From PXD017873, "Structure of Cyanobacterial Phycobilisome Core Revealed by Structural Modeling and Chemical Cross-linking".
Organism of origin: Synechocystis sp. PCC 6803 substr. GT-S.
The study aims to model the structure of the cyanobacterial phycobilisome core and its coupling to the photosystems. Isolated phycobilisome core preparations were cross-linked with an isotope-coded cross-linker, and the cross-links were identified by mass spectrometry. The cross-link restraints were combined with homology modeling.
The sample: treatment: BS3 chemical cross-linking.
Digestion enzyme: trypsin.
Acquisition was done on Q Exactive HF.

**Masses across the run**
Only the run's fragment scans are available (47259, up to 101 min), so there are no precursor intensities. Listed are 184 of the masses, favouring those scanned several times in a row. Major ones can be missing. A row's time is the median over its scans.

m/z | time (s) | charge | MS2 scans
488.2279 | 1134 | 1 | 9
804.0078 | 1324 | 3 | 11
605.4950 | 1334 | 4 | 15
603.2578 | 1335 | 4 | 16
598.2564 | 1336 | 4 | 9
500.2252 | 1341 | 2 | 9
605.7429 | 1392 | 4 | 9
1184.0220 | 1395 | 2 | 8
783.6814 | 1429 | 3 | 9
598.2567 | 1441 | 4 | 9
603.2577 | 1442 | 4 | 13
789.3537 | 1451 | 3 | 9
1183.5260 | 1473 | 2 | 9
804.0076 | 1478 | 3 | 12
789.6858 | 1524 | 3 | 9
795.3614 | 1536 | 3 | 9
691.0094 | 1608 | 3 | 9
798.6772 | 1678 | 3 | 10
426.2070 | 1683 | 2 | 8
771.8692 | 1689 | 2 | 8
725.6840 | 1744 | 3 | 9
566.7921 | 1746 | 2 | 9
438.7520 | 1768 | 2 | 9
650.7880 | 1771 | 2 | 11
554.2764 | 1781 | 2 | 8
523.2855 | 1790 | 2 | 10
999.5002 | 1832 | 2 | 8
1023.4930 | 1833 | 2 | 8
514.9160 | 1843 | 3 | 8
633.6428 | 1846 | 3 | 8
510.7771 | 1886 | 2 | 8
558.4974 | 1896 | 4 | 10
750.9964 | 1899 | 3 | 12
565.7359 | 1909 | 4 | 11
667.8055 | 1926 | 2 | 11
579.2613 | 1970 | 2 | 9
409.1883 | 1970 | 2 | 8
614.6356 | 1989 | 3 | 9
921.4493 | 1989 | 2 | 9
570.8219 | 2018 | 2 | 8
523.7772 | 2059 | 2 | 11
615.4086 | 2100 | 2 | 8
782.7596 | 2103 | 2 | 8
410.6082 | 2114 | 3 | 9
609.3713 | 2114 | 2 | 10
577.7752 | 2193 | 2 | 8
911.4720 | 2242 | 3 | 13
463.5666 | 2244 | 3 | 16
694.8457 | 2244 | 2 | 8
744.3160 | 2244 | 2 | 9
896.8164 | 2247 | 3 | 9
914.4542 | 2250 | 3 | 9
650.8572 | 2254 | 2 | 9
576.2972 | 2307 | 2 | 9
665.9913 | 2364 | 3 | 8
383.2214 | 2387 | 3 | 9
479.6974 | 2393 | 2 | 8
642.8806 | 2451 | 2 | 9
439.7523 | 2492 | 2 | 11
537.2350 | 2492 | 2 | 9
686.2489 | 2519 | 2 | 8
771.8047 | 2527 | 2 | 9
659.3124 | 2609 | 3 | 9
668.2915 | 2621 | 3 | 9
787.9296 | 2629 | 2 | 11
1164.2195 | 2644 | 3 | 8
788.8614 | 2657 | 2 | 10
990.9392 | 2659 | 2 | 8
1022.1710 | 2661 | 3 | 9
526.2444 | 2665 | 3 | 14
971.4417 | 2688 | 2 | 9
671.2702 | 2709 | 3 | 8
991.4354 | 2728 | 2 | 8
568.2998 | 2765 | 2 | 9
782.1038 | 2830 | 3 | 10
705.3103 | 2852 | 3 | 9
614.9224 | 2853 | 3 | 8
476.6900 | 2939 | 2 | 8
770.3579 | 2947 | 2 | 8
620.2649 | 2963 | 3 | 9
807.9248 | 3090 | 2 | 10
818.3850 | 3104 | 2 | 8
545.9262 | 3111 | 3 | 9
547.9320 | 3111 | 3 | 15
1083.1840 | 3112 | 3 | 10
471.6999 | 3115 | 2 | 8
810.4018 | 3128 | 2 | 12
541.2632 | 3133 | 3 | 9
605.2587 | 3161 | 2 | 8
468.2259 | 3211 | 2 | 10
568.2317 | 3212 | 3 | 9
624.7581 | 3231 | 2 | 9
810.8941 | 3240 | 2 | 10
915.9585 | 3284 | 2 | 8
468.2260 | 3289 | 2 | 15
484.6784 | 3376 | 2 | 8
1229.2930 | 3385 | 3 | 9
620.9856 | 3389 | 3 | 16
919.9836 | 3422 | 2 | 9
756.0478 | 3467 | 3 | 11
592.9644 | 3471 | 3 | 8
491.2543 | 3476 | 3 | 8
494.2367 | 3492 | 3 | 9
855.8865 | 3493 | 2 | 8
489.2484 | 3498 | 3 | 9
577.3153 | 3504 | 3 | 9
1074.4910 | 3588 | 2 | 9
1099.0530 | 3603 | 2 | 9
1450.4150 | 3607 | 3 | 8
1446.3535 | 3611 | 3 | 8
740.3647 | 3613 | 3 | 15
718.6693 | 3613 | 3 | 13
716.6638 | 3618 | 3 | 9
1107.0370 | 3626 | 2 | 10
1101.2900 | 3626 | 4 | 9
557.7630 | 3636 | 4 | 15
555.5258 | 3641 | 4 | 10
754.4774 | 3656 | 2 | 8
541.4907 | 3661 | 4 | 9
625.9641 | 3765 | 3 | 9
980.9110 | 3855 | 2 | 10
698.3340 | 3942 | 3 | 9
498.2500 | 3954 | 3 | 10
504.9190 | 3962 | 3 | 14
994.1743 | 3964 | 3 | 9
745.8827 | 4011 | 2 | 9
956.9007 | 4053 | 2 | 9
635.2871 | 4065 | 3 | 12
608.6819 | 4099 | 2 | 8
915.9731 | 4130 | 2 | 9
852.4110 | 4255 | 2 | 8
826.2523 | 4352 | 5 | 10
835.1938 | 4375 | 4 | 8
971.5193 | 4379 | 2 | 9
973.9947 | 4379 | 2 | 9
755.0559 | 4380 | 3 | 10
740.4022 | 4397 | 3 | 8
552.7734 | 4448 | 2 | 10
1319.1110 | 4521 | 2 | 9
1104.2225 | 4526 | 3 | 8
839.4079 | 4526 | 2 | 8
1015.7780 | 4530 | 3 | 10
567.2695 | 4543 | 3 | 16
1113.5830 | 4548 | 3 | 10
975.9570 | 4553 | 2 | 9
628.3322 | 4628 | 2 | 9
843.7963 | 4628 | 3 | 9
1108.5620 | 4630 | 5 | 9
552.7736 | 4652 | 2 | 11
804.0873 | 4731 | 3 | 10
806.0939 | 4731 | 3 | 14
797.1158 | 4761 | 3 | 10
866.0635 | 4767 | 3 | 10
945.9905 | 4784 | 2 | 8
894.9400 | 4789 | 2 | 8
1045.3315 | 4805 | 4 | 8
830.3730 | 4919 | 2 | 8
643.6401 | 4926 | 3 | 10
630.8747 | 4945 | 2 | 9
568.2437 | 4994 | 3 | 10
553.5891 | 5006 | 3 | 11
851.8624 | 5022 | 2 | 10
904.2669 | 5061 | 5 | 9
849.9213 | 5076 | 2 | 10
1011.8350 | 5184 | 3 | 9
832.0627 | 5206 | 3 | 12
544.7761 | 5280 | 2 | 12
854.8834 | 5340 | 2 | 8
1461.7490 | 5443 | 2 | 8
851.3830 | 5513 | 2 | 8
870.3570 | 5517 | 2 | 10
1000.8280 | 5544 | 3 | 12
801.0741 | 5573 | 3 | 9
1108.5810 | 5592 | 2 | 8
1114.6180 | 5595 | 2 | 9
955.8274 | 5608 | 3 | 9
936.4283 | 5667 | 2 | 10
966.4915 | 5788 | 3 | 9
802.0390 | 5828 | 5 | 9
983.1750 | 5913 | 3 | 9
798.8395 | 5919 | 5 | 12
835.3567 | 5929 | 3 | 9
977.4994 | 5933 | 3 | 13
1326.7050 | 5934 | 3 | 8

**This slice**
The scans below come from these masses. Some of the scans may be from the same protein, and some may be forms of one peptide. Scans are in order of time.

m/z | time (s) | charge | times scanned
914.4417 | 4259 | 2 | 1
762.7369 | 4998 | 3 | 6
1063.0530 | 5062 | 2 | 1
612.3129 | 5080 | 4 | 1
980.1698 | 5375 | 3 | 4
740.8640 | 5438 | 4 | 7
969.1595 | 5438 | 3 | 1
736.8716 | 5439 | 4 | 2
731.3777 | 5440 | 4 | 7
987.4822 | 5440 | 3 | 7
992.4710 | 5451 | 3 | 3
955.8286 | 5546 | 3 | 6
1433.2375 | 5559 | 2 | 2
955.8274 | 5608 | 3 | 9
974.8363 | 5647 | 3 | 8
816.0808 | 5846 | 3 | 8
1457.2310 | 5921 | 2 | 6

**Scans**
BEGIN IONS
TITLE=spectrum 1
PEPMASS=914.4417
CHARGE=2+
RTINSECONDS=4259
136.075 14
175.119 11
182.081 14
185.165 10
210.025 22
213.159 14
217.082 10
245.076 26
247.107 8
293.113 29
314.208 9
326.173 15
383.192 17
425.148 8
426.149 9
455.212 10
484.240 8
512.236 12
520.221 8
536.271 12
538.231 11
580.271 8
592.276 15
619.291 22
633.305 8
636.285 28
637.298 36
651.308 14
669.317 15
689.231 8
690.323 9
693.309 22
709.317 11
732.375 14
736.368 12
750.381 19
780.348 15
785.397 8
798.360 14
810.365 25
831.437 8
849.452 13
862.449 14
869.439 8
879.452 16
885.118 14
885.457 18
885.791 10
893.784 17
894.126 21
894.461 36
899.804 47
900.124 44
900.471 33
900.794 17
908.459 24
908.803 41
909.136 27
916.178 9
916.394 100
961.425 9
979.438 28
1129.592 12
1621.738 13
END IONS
Peak assignments: 182.081 = y(1) | 426.149 = y(3) | 636.285 = y(5) | 693.309 = y(6) | 979.438 = y(10) | 213.159 = b(2) | 314.208 = b(3) | 637.298 = b(5) | 750.381 = b(6) | 849.452 = b(7) | 293.113 = y(2)-H2O | 961.425 = y(10)-H2O | 619.291 = b(5)-H2O | 732.375 = b(6)-H2O | 831.437 = b(7)-H2O | 185.165 = a(2) | 326.173 = PLD internal | 383.192 = GPLD internal | 425.148 = TYC(cam) internal | 455.212 = PLDE internal | 538.231 = TYC(cam)L internal | 136.075 = imm Y
Top candidate: IVTYC(cam)LVAGGTGPLDEY (high)

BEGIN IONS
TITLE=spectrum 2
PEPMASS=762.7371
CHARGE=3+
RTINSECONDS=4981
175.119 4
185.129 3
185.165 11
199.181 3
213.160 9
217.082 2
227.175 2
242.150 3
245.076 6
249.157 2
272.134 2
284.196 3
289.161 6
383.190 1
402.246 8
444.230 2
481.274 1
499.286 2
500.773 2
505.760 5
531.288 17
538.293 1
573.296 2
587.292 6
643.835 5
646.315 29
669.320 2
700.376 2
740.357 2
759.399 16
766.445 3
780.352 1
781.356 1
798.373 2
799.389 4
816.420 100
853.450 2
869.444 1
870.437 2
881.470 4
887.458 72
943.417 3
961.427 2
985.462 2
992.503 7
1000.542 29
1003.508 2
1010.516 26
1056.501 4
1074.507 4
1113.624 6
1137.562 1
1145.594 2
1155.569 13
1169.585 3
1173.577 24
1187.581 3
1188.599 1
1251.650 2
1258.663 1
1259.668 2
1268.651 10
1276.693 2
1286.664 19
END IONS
Peak assignments: 175.119 = y(1) | 289.161 = y(2) | 402.246 = y(3) | 531.288 = y(4) | 646.315 = y(5) | 759.399 = y(6) | 816.420 = y(7) | 887.458 = y(8) | 444.230 = y(8)++ | 1000.542 = y(9) | 500.773 = y(9)++ | 1113.624 = y(10) | 1276.693 = y(11) | 213.160 = b(2) | 284.196 = b(3) | 499.286 = b(6) | 766.445 = b(9) | 881.470 = b(10) | 1010.516 = b(11) | 1173.577 = b(12) | 1286.664 = b(13) | 272.134 = y(2)-NH3 | 799.389 = y(7)-NH3 | 869.444 = y(8)-H2O | 870.437 = y(8)-NH3 | 1259.668 = y(11)-NH3 | 481.274 = b(6)-H2O | 538.293 = b(7)-H2O | 992.503 = b(11)-H2O | 1155.569 = b(12)-H2O | 1268.651 = b(13)-H2O | 185.165 = a(2) | 1258.663 = a(13) | 185.129 = IA internal | 199.181 = LI-CO internal | 217.082 = DE-CO internal | 227.175 = LI internal | 242.150 = IAG internal | 245.076 = DE internal | 383.190 = GPLD internal
Top candidate: LVAGGTGPLDEYLIAGIDEINR (high)

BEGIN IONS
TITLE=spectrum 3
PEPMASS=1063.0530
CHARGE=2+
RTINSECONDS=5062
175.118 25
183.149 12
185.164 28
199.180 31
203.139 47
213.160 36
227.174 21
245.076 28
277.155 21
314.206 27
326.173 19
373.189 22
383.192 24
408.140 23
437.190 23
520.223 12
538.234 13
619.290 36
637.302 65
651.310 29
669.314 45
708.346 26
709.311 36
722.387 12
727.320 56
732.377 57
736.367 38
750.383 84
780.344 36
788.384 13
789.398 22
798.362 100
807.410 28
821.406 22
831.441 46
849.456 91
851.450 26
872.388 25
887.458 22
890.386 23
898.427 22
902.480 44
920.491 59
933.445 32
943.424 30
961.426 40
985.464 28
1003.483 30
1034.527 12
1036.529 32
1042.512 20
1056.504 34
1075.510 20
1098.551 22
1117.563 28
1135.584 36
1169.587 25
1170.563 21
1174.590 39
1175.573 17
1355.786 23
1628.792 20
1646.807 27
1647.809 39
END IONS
Against scan 1, the neutral mass is about 297.22 Da heavier. The peaks in common include scan 1's b(2), b(3), b(5), b(6) and b(7).
Peak assignments: 203.139 = y(2) | 213.160 = b(2) | 314.206 = b(3) | 637.302 = b(5) | 750.383 = b(6) | 849.456 = b(7) | 920.491 = b(8) | 1034.527 = b(10) | 1135.584 = b(11) | 1646.807 = b(16) | 619.290 = b(5)-H2O | 732.377 = b(6)-H2O | 831.441 = b(7)-H2O | 902.480 = b(8)-H2O | 1117.563 = b(11)-H2O | 1174.590 = b(12)-H2O | 1628.792 = b(16)-H2O | 185.164 = a(2) | 722.387 = a(6) | 326.173 = PLD internal | 373.189 = C(cam)LV internal | 383.192 = GPLD internal | 408.140 = DEY internal | 538.234 = TYC(cam)L internal | 1647.809 = b(16) isotope
Top candidate: IVTYC(cam)LVAGGTGPLDEYLIA (fairly high)

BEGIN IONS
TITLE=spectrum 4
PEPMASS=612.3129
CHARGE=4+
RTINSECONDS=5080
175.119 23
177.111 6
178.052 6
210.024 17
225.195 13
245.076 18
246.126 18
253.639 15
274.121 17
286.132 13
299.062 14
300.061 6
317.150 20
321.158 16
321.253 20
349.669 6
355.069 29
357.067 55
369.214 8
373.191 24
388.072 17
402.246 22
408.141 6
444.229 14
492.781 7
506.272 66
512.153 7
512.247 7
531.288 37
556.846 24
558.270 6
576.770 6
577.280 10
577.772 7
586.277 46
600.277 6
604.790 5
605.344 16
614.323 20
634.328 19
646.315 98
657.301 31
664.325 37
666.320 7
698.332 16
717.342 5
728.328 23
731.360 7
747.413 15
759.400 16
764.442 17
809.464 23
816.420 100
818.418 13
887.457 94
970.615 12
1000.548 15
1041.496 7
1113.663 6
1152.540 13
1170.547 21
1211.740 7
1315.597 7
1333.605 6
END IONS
Compared with scan 2, this peptide measures about 160.03 Da heavier. The peaks in common include that scan's y(1), y(3), y(4), y(5), y(6), y(7), y(8) and y(9). Moved by the same mass: that scan's b(2) to 373.191 (b(3) here), b(3) to 444.229 (b(4) here), b(10) to 1041.496 (b(11) here), b(11) to 1170.547 (b(12) here), b(12) to 1333.605 (b(13) here).
Peak assignments: 175.119 = y(1) | 402.246 = y(3) | 531.288 = y(4) | 646.315 = y(5) | 759.400 = y(6) | 816.420 = y(7) | 887.457 = y(8) | 1000.548 = y(9) | 274.121 = b(2) | 373.191 = b(3) | 444.229 = b(4) | 558.270 = b(6) | 1041.496 = b(11) | 1170.547 = b(12) | 1333.605 = b(13) | 698.332 = b(8)-H2O | 1152.540 = b(12)-H2O | 1315.597 = b(13)-H2O | 246.126 = a(2) | 245.076 = DE internal | 369.214 = TGPL internal | 408.141 = DEY internal | 731.360 = PLDEYL internal
Top candidate: C(cam)LVAGGTGPLDEYLIAGIDEINR (high)

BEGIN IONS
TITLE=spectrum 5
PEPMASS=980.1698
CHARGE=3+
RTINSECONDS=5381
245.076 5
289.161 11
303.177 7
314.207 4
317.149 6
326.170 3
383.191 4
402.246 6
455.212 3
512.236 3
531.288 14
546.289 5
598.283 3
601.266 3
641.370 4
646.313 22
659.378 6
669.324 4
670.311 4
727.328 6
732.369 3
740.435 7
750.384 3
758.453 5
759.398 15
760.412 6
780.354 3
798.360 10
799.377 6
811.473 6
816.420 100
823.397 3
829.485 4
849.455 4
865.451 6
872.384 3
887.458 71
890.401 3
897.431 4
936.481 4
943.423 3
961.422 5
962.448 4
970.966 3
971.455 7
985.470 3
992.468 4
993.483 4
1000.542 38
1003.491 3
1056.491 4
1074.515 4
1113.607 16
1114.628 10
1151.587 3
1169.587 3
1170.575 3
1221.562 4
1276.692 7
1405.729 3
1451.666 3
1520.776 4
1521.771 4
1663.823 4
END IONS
Peak assignments: 289.161 = y(2) | 402.246 = y(3) | 531.288 = y(4) | 646.313 = y(5) | 759.398 = y(6) | 816.420 = y(7) | 887.458 = y(8) | 1000.542 = y(9) | 1276.692 = y(11) | 1405.729 = y(12) | 1151.587 = y(22)++ | 314.207 = b(3) | 750.384 = b(6) | 849.455 = b(7) | 732.369 = b(6)-H2O | 245.076 = DE internal
Top candidate: IVTYC(cam)LVAGGTGP(ox)LDEYLIAGIDEINR (very low)

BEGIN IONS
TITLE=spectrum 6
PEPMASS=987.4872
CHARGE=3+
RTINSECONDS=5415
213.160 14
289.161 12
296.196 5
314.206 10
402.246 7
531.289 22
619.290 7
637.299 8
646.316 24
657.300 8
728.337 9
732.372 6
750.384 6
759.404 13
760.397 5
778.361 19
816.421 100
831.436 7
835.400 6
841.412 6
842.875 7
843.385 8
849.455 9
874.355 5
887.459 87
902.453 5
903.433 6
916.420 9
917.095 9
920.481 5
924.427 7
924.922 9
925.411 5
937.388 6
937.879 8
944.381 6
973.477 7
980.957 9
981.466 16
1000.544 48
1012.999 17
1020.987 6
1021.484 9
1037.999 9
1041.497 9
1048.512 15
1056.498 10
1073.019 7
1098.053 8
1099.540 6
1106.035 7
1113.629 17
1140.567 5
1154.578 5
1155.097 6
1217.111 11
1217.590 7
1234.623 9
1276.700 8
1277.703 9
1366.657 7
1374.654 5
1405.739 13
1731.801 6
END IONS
Against scan 4, this peptide measures about 514.22 Da heavier. Recurring here: that scan's y(3), y(4), y(5), y(6), y(7), y(8) and y(9).
Peak assignments: 289.161 = y(2) | 402.246 = y(3) | 531.289 = y(4) | 646.316 = y(5) | 759.404 = y(6) | 816.421 = y(7) | 887.459 = y(8) | 1000.544 = y(9) | 1113.629 = y(10) | 1276.700 = y(11) | 1405.739 = y(12) | 1020.987 = y(19)++ | 1056.498 = y(20)++ | 1106.035 = y(21)++ | 1374.654 = y(25)++ | 213.160 = b(2) | 314.206 = b(3) | 637.299 = b(5) | 750.384 = b(6) | 849.455 = b(7) | 920.481 = b(8) | 296.196 = b(3)-H2O | 619.290 = b(5)-H2O | 732.372 = b(6)-H2O | 831.436 = b(7)-H2O | 1021.484 = y(19)++ isotope | 1277.703 = y(11) isotope
Top candidate: IVTYC(cam)LVAGGTGPLDEYLIAGIDEINR and a potassium ion in place of a proton (+37.956 Da), position not fixed by the fragments (fairly high)

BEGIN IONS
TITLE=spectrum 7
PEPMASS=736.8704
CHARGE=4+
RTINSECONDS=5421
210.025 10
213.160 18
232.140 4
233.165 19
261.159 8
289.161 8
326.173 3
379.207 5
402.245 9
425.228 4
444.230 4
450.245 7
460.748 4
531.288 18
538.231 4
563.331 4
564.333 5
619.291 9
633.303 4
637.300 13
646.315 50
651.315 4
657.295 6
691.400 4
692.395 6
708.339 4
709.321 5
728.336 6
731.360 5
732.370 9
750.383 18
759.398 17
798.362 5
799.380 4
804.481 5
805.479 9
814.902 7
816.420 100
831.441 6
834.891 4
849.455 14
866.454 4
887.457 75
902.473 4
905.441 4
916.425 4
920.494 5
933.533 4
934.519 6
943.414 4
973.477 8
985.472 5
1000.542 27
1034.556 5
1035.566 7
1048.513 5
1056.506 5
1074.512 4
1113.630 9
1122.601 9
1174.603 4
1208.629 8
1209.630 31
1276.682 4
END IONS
Against scan 6, this peptide measures about 15.99 Da lighter. Recurring here: scan 6's y(4), y(5), y(6), y(7), y(8), y(9), y(10) and y(11). Moved by the same mass, divided by the ion's charge: that scan's y(20)++ to 1048.513.
Peak assignments: 289.161 = y(2) | 402.245 = y(3) | 531.288 = y(4) | 646.315 = y(5) | 759.398 = y(6) | 816.420 = y(7) | 887.457 = y(8) | 444.230 = y(8)++ | 1000.542 = y(9) | 1113.630 = y(10) | 1276.682 = y(11) | 1048.513 = y(20)++ | 213.160 = b(2) | 637.300 = b(5) | 750.383 = b(6) | 849.455 = b(7) | 920.494 = b(8) | 619.291 = b(5)-H2O | 831.441 = b(7)-H2O | 902.473 = b(8)-H2O | 732.370 = precursor-H2O++++ | 538.231 = TYC(cam)L internal
Top candidate: IVTYC(cam)LVAGGTGPLDEYLIAGIDEINR and a sodium ion in place of a proton (+21.982 Da), position not fixed by the fragments (fairly high)

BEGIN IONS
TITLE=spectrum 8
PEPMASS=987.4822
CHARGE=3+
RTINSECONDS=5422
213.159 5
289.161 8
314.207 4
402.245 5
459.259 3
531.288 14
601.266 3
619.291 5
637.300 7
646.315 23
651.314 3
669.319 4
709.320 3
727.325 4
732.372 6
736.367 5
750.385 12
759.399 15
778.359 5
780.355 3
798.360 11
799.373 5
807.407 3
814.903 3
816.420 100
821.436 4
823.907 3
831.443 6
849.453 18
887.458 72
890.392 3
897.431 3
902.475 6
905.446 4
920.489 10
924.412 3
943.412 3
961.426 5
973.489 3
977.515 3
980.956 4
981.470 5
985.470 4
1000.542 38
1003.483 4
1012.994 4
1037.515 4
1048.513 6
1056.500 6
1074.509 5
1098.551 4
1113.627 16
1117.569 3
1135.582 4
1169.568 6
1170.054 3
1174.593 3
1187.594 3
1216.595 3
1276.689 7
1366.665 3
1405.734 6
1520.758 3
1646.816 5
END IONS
Peak assignments: none made
Top candidate: unknown

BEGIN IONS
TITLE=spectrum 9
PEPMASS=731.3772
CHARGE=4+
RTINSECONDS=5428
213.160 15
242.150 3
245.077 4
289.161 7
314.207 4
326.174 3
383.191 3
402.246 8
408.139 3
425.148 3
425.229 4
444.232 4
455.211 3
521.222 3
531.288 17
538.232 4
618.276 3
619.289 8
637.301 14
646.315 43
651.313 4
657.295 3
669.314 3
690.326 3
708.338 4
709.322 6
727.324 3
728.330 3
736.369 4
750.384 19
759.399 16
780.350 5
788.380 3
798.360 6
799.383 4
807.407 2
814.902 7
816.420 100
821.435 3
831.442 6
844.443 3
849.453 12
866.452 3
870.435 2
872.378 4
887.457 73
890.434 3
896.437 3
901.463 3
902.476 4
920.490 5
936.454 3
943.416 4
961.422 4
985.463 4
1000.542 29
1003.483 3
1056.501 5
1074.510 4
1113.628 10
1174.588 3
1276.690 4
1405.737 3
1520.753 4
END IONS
Compared with scan 7, the neutral mass is about 21.97 Da lighter. Recurring here: that scan's y(5), y(6), y(7), y(8), y(8)++, y(9), y(10) and y(11).
Peak assignments: 289.161 = y(2) | 402.246 = y(3) | 531.288 = y(4) | 646.315 = y(5) | 759.399 = y(6) | 816.420 = y(7) | 887.457 = y(8) | 444.232 = y(8)++ | 1000.542 = y(9) | 1113.628 = y(10) | 1276.690 = y(11) | 1405.737 = y(12) | 1520.753 = y(13) | 213.160 = b(2) | 314.207 = b(3) | 637.301 = b(5) | 750.384 = b(6) | 849.453 = b(7) | 920.490 = b(8) | 870.435 = y(8)-NH3 | 619.289 = b(5)-H2O | 831.442 = b(7)-H2O | 902.476 = b(8)-H2O | 1174.588 = b(12)-H2O | 242.150 = IAG internal | 245.077 = DE internal | 383.191 = GPLD internal | 408.139 = DEY internal | 425.148 = TYC(cam) internal | 455.211 = PLDE internal | 521.222 = LDEY internal | 538.232 = TYC(cam)L internal | 618.276 = PLDEY internal
Top candidate: IVTYC(cam)LVAGGTGPLDEYLIAGIDEINR (high)

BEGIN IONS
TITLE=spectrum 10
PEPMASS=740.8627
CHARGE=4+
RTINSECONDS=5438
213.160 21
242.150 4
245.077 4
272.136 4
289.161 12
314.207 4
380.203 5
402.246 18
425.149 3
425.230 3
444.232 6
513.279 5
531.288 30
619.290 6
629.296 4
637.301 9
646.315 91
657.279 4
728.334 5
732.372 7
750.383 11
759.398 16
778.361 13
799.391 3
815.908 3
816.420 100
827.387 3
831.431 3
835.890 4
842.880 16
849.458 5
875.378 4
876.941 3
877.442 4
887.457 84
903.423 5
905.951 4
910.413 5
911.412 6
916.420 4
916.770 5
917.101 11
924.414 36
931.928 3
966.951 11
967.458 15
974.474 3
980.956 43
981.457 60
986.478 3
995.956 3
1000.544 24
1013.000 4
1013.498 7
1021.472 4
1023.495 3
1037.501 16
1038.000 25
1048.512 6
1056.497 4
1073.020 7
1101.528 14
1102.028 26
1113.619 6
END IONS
Relative to scan 9, this peptide measures about 37.94 Da heavier. Recurring here: that scan's y(4), y(5), y(6), y(7), y(8), y(8)++, y(9) and y(10).
Peak assignments: 289.161 = y(2) | 402.246 = y(3) | 531.288 = y(4) | 646.315 = y(5) | 759.398 = y(6) | 380.203 = y(6)++ | 816.420 = y(7) | 887.457 = y(8) | 444.232 = y(8)++ | 1000.544 = y(9) | 1113.619 = y(10) | 1056.497 = y(20)++ | 213.160 = b(2) | 314.207 = b(3) | 637.301 = b(5) | 750.383 = b(6) | 849.458 = b(7) | 272.136 = y(2)-NH3 | 513.279 = y(4)-H2O | 799.391 = y(7)-NH3 | 827.387 = y(14)-H2O++ | 619.290 = b(5)-H2O | 732.372 = b(6)-H2O | 242.150 = IAG internal | 245.077 = DE internal | 425.149 = TYC(cam) internal
Top candidate: IVTYC(cam)LVAGGTGPLDEYLIAGIDEINR and a calcium ion in place of two protons (+37.947 Da), position not fixed by the fragments (fairly high)

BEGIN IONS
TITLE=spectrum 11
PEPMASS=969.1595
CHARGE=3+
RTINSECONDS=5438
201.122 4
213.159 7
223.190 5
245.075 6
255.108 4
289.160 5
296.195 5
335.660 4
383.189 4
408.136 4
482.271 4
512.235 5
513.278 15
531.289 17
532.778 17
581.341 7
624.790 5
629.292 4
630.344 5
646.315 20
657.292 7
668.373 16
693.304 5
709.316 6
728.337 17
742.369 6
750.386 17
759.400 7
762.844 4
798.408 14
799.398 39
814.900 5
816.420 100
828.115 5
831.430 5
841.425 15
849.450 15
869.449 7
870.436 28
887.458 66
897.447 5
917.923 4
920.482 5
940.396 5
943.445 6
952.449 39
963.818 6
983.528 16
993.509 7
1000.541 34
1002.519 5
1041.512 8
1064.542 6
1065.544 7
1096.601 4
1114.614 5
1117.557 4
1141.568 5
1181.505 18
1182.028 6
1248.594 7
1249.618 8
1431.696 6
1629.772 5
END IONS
Peak assignments: none made
Top candidate: no peptide assigned

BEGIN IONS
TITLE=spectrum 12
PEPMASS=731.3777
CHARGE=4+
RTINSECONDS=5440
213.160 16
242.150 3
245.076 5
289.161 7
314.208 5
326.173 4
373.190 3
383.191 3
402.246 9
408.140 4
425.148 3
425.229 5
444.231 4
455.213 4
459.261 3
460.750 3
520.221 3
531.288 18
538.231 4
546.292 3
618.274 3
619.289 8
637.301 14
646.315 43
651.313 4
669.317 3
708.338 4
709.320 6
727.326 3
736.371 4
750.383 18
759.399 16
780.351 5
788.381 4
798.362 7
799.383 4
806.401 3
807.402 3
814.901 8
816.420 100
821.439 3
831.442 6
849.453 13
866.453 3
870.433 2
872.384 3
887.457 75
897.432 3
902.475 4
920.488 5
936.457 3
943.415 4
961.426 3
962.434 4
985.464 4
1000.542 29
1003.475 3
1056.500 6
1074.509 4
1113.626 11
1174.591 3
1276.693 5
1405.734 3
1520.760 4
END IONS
The same precursor as scan 9 and at about the same time. Recurring here: that scan's y(7), y(8), y(8)++, y(9), y(10), y(11), y(12) and y(13).
Peak assignments: 289.161 = y(2) | 402.246 = y(3) | 531.288 = y(4) | 646.315 = y(5) | 759.399 = y(6) | 816.420 = y(7) | 887.457 = y(8) | 444.231 = y(8)++ | 1000.542 = y(9) | 1113.626 = y(10) | 1276.693 = y(11) | 1405.734 = y(12) | 1520.760 = y(13) | 213.160 = b(2) | 314.208 = b(3) | 637.301 = b(5) | 750.383 = b(6) | 849.453 = b(7) | 920.488 = b(8) | 870.433 = y(8)-NH3 | 459.261 = b(4)-H2O | 619.289 = b(5)-H2O | 831.442 = b(7)-H2O | 902.475 = b(8)-H2O | 1174.591 = b(12)-H2O | 242.150 = IAG internal | 245.076 = DE internal | 326.173 = PLD internal | 373.190 = C(cam)LV internal | 383.191 = GPLD internal | 408.140 = DEY internal | 425.148 = TYC(cam) internal | 455.213 = PLDE internal | 538.231 = TYC(cam)L internal | 618.274 = PLDEY internal
Top candidate: IVTYC(cam)LVAGGTGPLDEYLIAGIDEINR (high)

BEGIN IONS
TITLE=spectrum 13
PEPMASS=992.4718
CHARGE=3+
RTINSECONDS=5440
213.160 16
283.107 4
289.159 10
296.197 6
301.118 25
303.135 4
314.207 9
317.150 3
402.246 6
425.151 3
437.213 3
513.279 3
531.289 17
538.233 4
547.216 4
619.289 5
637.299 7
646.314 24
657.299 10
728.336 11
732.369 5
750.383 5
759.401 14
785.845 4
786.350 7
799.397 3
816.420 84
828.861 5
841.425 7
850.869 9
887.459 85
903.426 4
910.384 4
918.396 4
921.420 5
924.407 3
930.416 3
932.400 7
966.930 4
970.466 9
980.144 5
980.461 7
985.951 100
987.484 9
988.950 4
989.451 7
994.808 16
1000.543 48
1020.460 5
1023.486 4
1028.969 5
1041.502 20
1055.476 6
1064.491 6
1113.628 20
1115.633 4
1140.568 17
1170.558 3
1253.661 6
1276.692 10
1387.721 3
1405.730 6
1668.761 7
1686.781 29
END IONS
Compared with scan 12, this peptide measures about 52.91 Da heavier. Recurring here: that scan's y(5), y(6), y(7), y(8), y(9), y(10), y(11) and y(12).
Peak assignments: 289.159 = y(2) | 402.246 = y(3) | 531.289 = y(4) | 646.314 = y(5) | 759.401 = y(6) | 816.420 = y(7) | 887.459 = y(8) | 1000.543 = y(9) | 1113.628 = y(10) | 1276.692 = y(11) | 1405.730 = y(12) | 213.160 = b(2) | 314.207 = b(3) | 637.299 = b(5) | 750.383 = b(6) | 513.279 = y(4)-H2O | 799.397 = y(7)-NH3 | 1387.721 = y(12)-H2O | 1668.761 = y(14)-H2O | 1055.476 = y(20)-NH3++ | 296.197 = b(3)-H2O | 619.289 = b(5)-H2O | 732.369 = b(6)-H2O | 425.151 = TYC(cam) internal | 538.233 = TYC(cam)L internal
Top candidate: IVTYC(cam)LVAGGTGPLDEYLIAGIDEINR plus an iron(III) ion in place of three protons (+52.911 Da), site not determined (fairly high)

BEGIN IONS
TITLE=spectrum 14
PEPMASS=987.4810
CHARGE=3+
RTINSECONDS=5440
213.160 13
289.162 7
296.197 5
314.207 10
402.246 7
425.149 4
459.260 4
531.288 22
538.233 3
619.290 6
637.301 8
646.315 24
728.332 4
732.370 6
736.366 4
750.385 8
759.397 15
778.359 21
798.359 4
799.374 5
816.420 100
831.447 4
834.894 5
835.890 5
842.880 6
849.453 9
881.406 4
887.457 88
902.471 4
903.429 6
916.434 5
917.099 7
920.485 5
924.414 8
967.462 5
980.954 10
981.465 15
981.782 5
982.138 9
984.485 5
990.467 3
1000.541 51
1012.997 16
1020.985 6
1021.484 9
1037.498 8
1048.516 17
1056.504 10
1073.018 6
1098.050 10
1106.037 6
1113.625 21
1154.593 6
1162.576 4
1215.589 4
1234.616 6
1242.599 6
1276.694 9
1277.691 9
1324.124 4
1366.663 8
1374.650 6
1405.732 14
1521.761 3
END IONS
Same neutral mass as scan 10, at another charge and at about the same time. A modification may sit on another residue here, which would move the fragments between the two sites. The peaks in common include scan 10's y(4), y(5), y(6), y(7), y(8), y(9), y(10) and y(20)++.
Peak assignments: 289.162 = y(2) | 402.246 = y(3) | 531.288 = y(4) | 646.315 = y(5) | 759.397 = y(6) | 816.420 = y(7) | 887.457 = y(8) | 1000.541 = y(9) | 1113.625 = y(10) | 1276.694 = y(11) | 1405.732 = y(12) | 1020.985 = y(19)++ | 1056.504 = y(20)++ | 1106.037 = y(21)++ | 1162.576 = y(22)++ | 1242.599 = y(23)++ | 1324.124 = y(24)++ | 1374.650 = y(25)++ | 213.160 = b(2) | 314.207 = b(3) | 637.301 = b(5) | 750.385 = b(6) | 849.453 = b(7) | 920.485 = b(8) | 296.197 = b(3)-H2O | 459.260 = b(4)-H2O | 619.290 = b(5)-H2O | 732.370 = b(6)-H2O | 831.447 = b(7)-H2O | 902.471 = b(8)-H2O | 425.149 = TYC(cam) internal | 538.233 = TYC(cam)L internal | 1021.484 = y(19)++ isotope | 1277.691 = y(11) isotope
Top candidate: IVTYC(cam)LVAGGTGPLDEYLIAGIDEINR plus a calcium ion in place of two protons (+37.947 Da), site not determined (fairly high)

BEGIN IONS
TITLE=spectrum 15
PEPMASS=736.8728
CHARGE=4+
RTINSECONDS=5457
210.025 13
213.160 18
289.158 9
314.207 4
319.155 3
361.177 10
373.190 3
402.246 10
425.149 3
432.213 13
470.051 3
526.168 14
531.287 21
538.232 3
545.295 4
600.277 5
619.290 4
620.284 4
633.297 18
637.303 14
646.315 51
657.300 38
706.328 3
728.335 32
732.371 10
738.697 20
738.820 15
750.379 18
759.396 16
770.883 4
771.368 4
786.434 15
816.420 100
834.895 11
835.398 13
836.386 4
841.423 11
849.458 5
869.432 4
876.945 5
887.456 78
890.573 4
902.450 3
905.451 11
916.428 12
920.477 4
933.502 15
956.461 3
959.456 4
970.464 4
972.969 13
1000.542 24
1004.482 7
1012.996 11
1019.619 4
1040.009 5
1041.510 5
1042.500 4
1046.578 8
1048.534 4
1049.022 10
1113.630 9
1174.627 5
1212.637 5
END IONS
The same precursor as scan 7. A modification may sit on another residue here, which would move the fragments between the two sites. Recurring here: scan 7's y(3), y(4), y(5), y(6), y(7), y(8), y(9) and y(10).
Peak assignments: 289.158 = y(2) | 402.246 = y(3) | 531.287 = y(4) | 646.315 = y(5) | 759.396 = y(6) | 816.420 = y(7) | 887.456 = y(8) | 1000.542 = y(9) | 1113.630 = y(10) | 876.945 = y(15)++ | 905.451 = y(16)++ | 1012.996 = y(19)++ | 213.160 = b(2) | 314.207 = b(3) | 637.303 = b(5) | 750.379 = b(6) | 849.458 = b(7) | 920.477 = b(8) | 1004.482 = y(19)-NH3++ | 1040.009 = y(20)-NH3++ | 619.290 = b(5)-H2O | 732.371 = precursor-H2O++++ | 373.190 = C(cam)LV internal | 425.149 = TYC(cam) internal | 538.232 = TYC(cam)L internal
Top candidate: IVTYC(cam)LVAGGTGPLDEYLIAGIDEINR with a sodium ion in place of a proton (+21.982 Da) (unlocalised) (fairly high)

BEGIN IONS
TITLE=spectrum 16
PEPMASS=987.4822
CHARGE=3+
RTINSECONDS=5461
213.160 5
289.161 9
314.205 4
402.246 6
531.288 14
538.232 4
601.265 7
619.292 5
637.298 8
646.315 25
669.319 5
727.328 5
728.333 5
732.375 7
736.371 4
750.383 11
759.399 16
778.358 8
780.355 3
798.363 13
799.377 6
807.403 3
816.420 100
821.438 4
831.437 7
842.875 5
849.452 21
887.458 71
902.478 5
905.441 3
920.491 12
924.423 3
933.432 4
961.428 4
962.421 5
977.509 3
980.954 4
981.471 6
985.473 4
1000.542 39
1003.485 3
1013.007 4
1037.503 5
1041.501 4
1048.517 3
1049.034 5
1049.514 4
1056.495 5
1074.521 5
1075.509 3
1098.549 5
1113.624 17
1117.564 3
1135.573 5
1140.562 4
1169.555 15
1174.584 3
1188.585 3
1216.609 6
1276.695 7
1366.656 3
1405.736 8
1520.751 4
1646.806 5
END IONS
The same neutral mass as scan 10, in a different charge state and at about the same time. A modification may sit on another residue here, which would move the fragments between the two sites. The peaks in common include that scan's y(4), y(5), y(6), y(7), y(8), y(9), y(10) and y(20)++.
Peak assignments: 289.161 = y(2) | 402.246 = y(3) | 531.288 = y(4) | 646.315 = y(5) | 759.399 = y(6) | 816.420 = y(7) | 887.458 = y(8) | 1000.542 = y(9) | 1113.624 = y(10) | 1276.695 = y(11) | 1405.736 = y(12) | 1056.495 = y(20)++ | 213.160 = b(2) | 314.205 = b(3) | 637.298 = b(5) | 750.383 = b(6) | 849.452 = b(7) | 920.491 = b(8) | 977.509 = b(9) | 1135.573 = b(11) | 619.292 = b(5)-H2O | 732.375 = b(6)-H2O | 831.437 = b(7)-H2O | 902.478 = b(8)-H2O | 1117.564 = b(11)-H2O | 1174.584 = b(12)-H2O | 981.471 = precursor-H2O+++ | 538.232 = TYC(cam)L internal
Top candidate: IVTYC(cam)LVAGGTGPLDEYLIAGIDEINR, carrying a calcium ion in place of two protons (+37.947 Da) at an undetermined site (fairly high)

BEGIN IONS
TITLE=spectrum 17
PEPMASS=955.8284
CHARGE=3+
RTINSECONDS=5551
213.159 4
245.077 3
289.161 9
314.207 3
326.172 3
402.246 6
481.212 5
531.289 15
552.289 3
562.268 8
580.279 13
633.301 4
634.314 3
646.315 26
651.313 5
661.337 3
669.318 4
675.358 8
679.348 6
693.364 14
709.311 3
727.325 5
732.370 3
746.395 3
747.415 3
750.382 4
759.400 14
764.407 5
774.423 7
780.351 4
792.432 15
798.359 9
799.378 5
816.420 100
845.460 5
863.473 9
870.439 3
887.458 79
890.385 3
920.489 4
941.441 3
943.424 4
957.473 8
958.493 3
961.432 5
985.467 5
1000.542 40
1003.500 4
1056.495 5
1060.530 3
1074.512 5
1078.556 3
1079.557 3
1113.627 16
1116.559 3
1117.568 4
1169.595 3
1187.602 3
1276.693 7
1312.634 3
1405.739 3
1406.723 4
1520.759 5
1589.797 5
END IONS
Relative to scan 9, this peptide measures about 57.02 Da lighter. Recurring here: scan 9's y(6), y(7), y(8), y(9), y(10), y(11), y(12) and y(13). Shifted by that mass: that scan's b(5) to 580.279, b(6) to 693.364, b(7) to 792.432, b(8) to 863.473.
Peak assignments: 289.161 = y(2) | 402.246 = y(3) | 531.289 = y(4) | 646.315 = y(5) | 759.400 = y(6) | 816.420 = y(7) | 887.458 = y(8) | 1000.542 = y(9) | 1113.627 = y(10) | 1276.693 = y(11) | 1405.739 = y(12) | 1520.759 = y(13) | 213.159 = b(2) | 314.207 = b(3) | 580.279 = b(5) | 693.364 = b(6) | 792.432 = b(7) | 863.473 = b(8) | 920.489 = b(9) | 1078.556 = b(11) | 1589.797 = b(16) | 870.439 = y(8)-NH3 | 562.268 = b(5)-H2O | 675.358 = b(6)-H2O | 774.423 = b(7)-H2O | 845.460 = b(8)-H2O | 1117.568 = b(12)-H2O | 552.289 = a(5) | 245.077 = DE internal | 326.172 = PLD internal | 481.212 = TYCL internal | 1079.557 = b(11) isotope
Top candidate: IVTYCLVAGGTGPLDEYLIAGIDEINR (high)

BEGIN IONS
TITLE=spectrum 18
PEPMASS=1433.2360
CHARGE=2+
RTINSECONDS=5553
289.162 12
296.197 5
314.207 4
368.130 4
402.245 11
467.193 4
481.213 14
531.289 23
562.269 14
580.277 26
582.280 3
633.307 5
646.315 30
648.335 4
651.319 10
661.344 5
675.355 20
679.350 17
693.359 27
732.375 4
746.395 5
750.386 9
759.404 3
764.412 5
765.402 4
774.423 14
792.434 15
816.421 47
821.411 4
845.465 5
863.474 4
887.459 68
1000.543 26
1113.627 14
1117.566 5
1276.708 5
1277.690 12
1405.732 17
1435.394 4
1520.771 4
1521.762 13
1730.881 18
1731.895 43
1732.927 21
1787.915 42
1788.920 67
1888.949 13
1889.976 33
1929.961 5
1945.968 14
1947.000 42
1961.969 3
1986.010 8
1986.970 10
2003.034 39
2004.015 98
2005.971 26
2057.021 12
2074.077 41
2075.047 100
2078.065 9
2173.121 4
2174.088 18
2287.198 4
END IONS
The same neutral mass as scan 17, in a different charge state and at about the same time. The peaks in common include scan 17's y(6), y(7), y(8), y(9), y(10), y(11), y(12) and y(13).
Peak assignments: 289.162 = y(2) | 402.245 = y(3) | 531.289 = y(4) | 646.315 = y(5) | 759.404 = y(6) | 816.421 = y(7) | 887.459 = y(8) | 1000.543 = y(9) | 1113.627 = y(10) | 1276.708 = y(11) | 1405.732 = y(12) | 1520.771 = y(13) | 1730.881 = y(15) | 1787.915 = y(16) | 1888.949 = y(17) | 1945.968 = y(18) | 2003.034 = y(19) | 2074.077 = y(20) | 2173.121 = y(21) | 314.207 = b(3) | 580.277 = b(5) | 693.359 = b(6) | 792.434 = b(7) | 863.474 = b(8) | 1986.010 = y(19)-NH3 | 2057.021 = y(20)-NH3 | 296.197 = b(3)-H2O | 562.269 = b(5)-H2O | 675.355 = b(6)-H2O | 774.423 = b(7)-H2O | 845.465 = b(8)-H2O | 1117.566 = b(12)-H2O | 368.130 = TYC internal | 467.193 = VTYC internal | 481.213 = TYCL internal | 1788.920 = y(16) isotope
Top candidate: IVTYCLVAGGTGPLDEYLIAGIDEINR (high)

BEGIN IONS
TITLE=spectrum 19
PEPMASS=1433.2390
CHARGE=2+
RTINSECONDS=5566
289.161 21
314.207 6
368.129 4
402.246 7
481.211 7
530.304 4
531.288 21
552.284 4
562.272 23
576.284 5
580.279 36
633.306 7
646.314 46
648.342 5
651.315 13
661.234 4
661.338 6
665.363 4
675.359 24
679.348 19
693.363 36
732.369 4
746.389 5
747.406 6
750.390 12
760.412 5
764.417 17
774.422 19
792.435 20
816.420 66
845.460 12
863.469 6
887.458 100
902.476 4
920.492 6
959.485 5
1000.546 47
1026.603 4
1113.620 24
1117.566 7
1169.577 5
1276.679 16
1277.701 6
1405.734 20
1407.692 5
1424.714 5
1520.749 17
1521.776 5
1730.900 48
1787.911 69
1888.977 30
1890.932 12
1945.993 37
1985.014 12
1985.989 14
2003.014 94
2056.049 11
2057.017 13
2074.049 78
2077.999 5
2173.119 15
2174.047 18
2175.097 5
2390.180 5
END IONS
Same neutral mass as scan 17, at another charge and at about the same time. Recurring here: that scan's y(5), y(7), y(8), y(9), y(10), y(11), y(12) and y(13).
Peak assignments: 289.161 = y(2) | 402.246 = y(3) | 531.288 = y(4) | 646.314 = y(5) | 816.420 = y(7) | 887.458 = y(8) | 1000.546 = y(9) | 1113.620 = y(10) | 1276.679 = y(11) | 1405.734 = y(12) | 1520.749 = y(13) | 1730.900 = y(15) | 1787.911 = y(16) | 1888.977 = y(17) | 1945.993 = y(18) | 2003.014 = y(19) | 2074.049 = y(20) | 2173.119 = y(21) | 314.207 = b(3) | 580.279 = b(5) | 693.363 = b(6) | 792.435 = b(7) | 863.469 = b(8) | 920.492 = b(9) | 1985.014 = y(19)-H2O | 1985.989 = y(19)-NH3 | 2056.049 = y(20)-H2O | 2057.017 = y(20)-NH3 | 562.272 = b(5)-H2O | 675.359 = b(6)-H2O | 774.422 = b(7)-H2O | 845.460 = b(8)-H2O | 902.476 = b(9)-H2O | 1117.566 = b(12)-H2O | 552.284 = a(5) | 1424.714 = precursor-NH3++ | 368.129 = TYC internal | 481.211 = TYCL internal
Top candidate: IVTYCLVAGGTGPLDEYLIAGIDEINR (high)

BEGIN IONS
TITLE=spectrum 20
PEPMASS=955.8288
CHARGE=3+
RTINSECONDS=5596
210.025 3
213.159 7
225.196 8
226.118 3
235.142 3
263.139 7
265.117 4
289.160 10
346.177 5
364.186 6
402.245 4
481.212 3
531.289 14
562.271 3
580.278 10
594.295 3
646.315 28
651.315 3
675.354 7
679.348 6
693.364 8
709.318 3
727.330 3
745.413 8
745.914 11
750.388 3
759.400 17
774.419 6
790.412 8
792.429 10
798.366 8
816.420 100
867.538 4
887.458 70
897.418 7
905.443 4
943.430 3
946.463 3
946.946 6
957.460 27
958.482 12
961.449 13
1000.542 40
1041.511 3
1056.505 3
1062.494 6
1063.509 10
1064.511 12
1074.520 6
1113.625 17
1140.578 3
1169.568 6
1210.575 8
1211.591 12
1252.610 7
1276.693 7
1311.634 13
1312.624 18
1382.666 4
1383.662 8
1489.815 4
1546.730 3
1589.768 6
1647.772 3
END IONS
The same neutral mass as scan 19, in a different charge state and at about the same time. Recurring here: that scan's y(3), y(4), y(5), y(7), y(8), y(9), y(10) and y(11).
Peak assignments: 289.160 = y(2) | 402.245 = y(3) | 531.289 = y(4) | 646.315 = y(5) | 759.400 = y(6) | 816.420 = y(7) | 887.458 = y(8) | 1000.542 = y(9) | 1113.625 = y(10) | 1276.693 = y(11) | 213.159 = b(2) | 580.278 = b(5) | 693.364 = b(6) | 792.429 = b(7) | 562.271 = b(5)-H2O | 675.354 = b(6)-H2O | 774.419 = b(7)-H2O | 265.117 = TY internal | 346.177 = VTY-H2O internal | 364.186 = VTY internal | 481.212 = TYCL internal
Top candidate: IVTYCLVAGGTGPLDEYLIAGIDEINR (high)

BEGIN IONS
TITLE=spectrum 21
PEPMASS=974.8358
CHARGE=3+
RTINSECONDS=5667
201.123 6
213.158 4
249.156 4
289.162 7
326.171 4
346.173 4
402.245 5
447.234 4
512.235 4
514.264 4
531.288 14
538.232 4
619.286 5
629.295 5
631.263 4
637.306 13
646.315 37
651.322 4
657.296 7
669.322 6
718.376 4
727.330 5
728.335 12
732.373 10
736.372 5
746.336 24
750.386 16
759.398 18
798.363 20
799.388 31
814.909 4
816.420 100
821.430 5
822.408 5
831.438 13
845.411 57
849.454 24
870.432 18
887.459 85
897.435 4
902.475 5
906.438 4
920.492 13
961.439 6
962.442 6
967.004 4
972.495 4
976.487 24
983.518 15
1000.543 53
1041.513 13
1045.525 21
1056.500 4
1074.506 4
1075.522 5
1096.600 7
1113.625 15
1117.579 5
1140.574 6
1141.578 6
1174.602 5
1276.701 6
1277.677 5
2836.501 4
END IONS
The same neutral mass as scan 12, at another charge, but 4 min later. Shared peaks include that scan's y(3), y(4), y(5), y(6), y(7), y(8), y(9) and y(10).
Peak assignments: 289.162 = y(2) | 402.245 = y(3) | 531.288 = y(4) | 646.315 = y(5) | 759.398 = y(6) | 816.420 = y(7) | 887.459 = y(8) | 1000.543 = y(9) | 1113.625 = y(10) | 213.158 = b(2) | 637.306 = b(5) | 750.386 = b(6) | 849.454 = b(7) | 920.492 = b(8) | 514.264 = y(4)-NH3 | 629.295 = y(5)-NH3 | 799.388 = y(7)-NH3 | 870.432 = y(8)-NH3 | 983.518 = y(9)-NH3 | 1096.600 = y(10)-NH3 | 619.286 = b(5)-H2O | 732.373 = b(6)-H2O | 831.438 = b(7)-H2O | 902.475 = b(8)-H2O | 1117.579 = b(11)-H2O | 1174.602 = b(12)-H2O | 201.123 = VT internal | 326.171 = PLD internal | 538.232 = TYC(cam)L internal
Top candidate: IVTYC(cam)LVAGGTGPLDEYLIAGIDEINR (high)

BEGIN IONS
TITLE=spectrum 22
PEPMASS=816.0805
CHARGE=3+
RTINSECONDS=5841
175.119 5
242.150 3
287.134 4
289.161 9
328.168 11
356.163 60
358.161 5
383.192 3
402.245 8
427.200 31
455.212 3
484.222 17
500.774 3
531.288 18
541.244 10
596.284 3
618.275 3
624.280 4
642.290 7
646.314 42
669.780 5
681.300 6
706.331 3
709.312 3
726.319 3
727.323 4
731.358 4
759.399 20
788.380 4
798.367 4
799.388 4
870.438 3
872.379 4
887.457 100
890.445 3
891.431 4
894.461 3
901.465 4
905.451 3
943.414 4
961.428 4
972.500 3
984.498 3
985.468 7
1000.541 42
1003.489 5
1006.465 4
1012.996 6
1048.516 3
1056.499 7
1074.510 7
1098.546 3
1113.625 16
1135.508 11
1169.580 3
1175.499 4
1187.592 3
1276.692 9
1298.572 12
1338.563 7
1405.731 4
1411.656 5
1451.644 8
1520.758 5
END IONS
Same neutral mass as scan 4, in a different charge state, but 13 min later. The peaks in common include that scan's y(1), y(3), y(4), y(5), y(6), y(8) and y(9).
Peak assignments: 175.119 = y(1) | 289.161 = y(2) | 402.245 = y(3) | 531.288 = y(4) | 646.314 = y(5) | 759.399 = y(6) | 887.457 = y(8) | 1000.541 = y(9) | 500.774 = y(9)++ | 1113.625 = y(10) | 1276.692 = y(11) | 1405.731 = y(12) | 1520.758 = y(13) | 894.461 = y(16)++ | 799.388 = y(7)-NH3 | 870.438 = y(8)-NH3 | 242.150 = IAG internal | 287.134 = AGGT internal | 358.161 = LDE internal | 383.192 = GPLD internal | 455.212 = PLDE internal | 618.275 = PLDEY internal | 731.358 = PLDEYL internal
Top candidate: C(cam)LVAGGTGPLDEYLIAGIDEINR (high)

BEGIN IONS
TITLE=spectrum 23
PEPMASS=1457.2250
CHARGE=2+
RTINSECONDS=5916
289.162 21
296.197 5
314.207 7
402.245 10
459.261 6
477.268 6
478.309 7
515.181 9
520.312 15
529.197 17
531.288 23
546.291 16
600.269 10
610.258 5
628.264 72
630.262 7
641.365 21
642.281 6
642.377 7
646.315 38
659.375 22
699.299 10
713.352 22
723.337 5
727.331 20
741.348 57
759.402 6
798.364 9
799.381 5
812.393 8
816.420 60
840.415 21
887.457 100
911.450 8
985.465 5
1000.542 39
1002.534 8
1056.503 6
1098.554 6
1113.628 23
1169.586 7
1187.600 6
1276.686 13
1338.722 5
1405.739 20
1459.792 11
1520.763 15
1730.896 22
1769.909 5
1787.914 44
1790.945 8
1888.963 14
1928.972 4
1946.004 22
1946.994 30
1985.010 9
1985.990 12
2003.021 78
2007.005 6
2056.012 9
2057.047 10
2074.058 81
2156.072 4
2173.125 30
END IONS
Against scan 9, this peptide measures about 9.04 Da lighter. Recurring here: that scan's y(6), y(7), y(8), y(9), y(10), y(11), y(12) and y(13). Moved by the same mass: that scan's b(5) to 628.264, b(6) to 741.348, b(7) to 840.415, b(8) to 911.450.
Peak assignments: 289.162 = y(2) | 402.245 = y(3) | 531.288 = y(4) | 646.315 = y(5) | 759.402 = y(6) | 816.420 = y(7) | 887.457 = y(8) | 1000.542 = y(9) | 1113.628 = y(10) | 1276.686 = y(11) | 1405.739 = y(12) | 1520.763 = y(13) | 1730.896 = y(15) | 1787.914 = y(16) | 1888.963 = y(17) | 2003.021 = y(19) | 2074.058 = y(20) | 2173.125 = y(21) | 314.207 = b(3) | 477.268 = b(4) | 628.264 = b(5) | 741.348 = b(6) | 840.415 = b(7) | 911.450 = b(8) | 1769.909 = y(16)-H2O | 1928.972 = y(18)-NH3 | 1985.010 = y(19)-H2O | 1985.990 = y(19)-NH3 | 2156.072 = y(21)-NH3 | 296.197 = b(3)-H2O | 459.261 = b(4)-H2O | 610.258 = b(5)-H2O | 723.337 = b(6)-H2O | 600.269 = a(5) | 713.352 = a(6) | 515.181 = VTYC(triox) internal | 529.197 = TYC(triox)L internal
Top candidate: IVTYC(triox)LVAGGTGPLDEYLIAGIDEINR (fairly high)

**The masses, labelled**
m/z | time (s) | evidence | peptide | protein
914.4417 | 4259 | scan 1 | IVTYC(cam)LVAGGTGPLDEY | cpcA
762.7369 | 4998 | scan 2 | LVAGGTGPLDEYLIAGIDEINR | cpcA
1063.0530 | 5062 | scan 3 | IVTYC(cam)LVAGGTGPLDEYLIA | cpcA
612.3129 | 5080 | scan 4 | C(cam)LVAGGTGPLDEYLIAGIDEINR | cpcA
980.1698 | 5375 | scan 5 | IVTYC(cam)LVAGGTGP(ox)LDEYLIAGIDEINR (only a guess) | cpcA, if the peptide is right
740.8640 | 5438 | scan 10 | IVTYC(cam)LVAGGTGPLDEYLIAGIDEINR and a calcium ion in place of two protons (+37.947 Da), position not fixed by the fragments | cpcA
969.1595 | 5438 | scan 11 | unknown | -
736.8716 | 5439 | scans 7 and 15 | IVTYC(cam)LVAGGTGPLDEYLIAGIDEINR plus a sodium ion in place of a proton (+21.982 Da), site not determined | cpcA
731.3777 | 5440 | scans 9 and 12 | IVTYC(cam)LVAGGTGPLDEYLIAGIDEINR | cpcA
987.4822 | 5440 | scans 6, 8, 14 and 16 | IVTYC(cam)LVAGGTGPLDEYLIAGIDEINR plus a calcium ion in place of two protons (+37.947 Da), site not determined | cpcA
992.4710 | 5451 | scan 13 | IVTYC(cam)LVAGGTGPLDEYLIAGIDEINR and an iron(III) ion in place of three protons (+52.911 Da), position not fixed by the fragments | cpcA
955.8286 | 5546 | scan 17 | IVTYCLVAGGTGPLDEYLIAGIDEINR | cpcA
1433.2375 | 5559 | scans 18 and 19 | IVTYCLVAGGTGPLDEYLIAGIDEINR | cpcA
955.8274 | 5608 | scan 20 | IVTYCLVAGGTGPLDEYLIAGIDEINR | cpcA
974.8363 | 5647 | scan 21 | IVTYC(cam)LVAGGTGPLDEYLIAGIDEINR | cpcA
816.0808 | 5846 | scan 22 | C(cam)LVAGGTGPLDEYLIAGIDEINR | cpcA
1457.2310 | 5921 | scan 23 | IVTYC(triox)LVAGGTGPLDEYLIAGIDEINR | cpcA

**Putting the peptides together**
- Scans 1, 2, 3, 4, 6, 7, 9, 10, 12, 13, 14, 15, 16, 17, 18, 19, 20, 21, 22 and 23: 5 peptides of C-phycocyanin alpha subunit (cpcA, Q54715). These scans cover residues 94-120 of its 162 residues. Scan 5 may belong here too.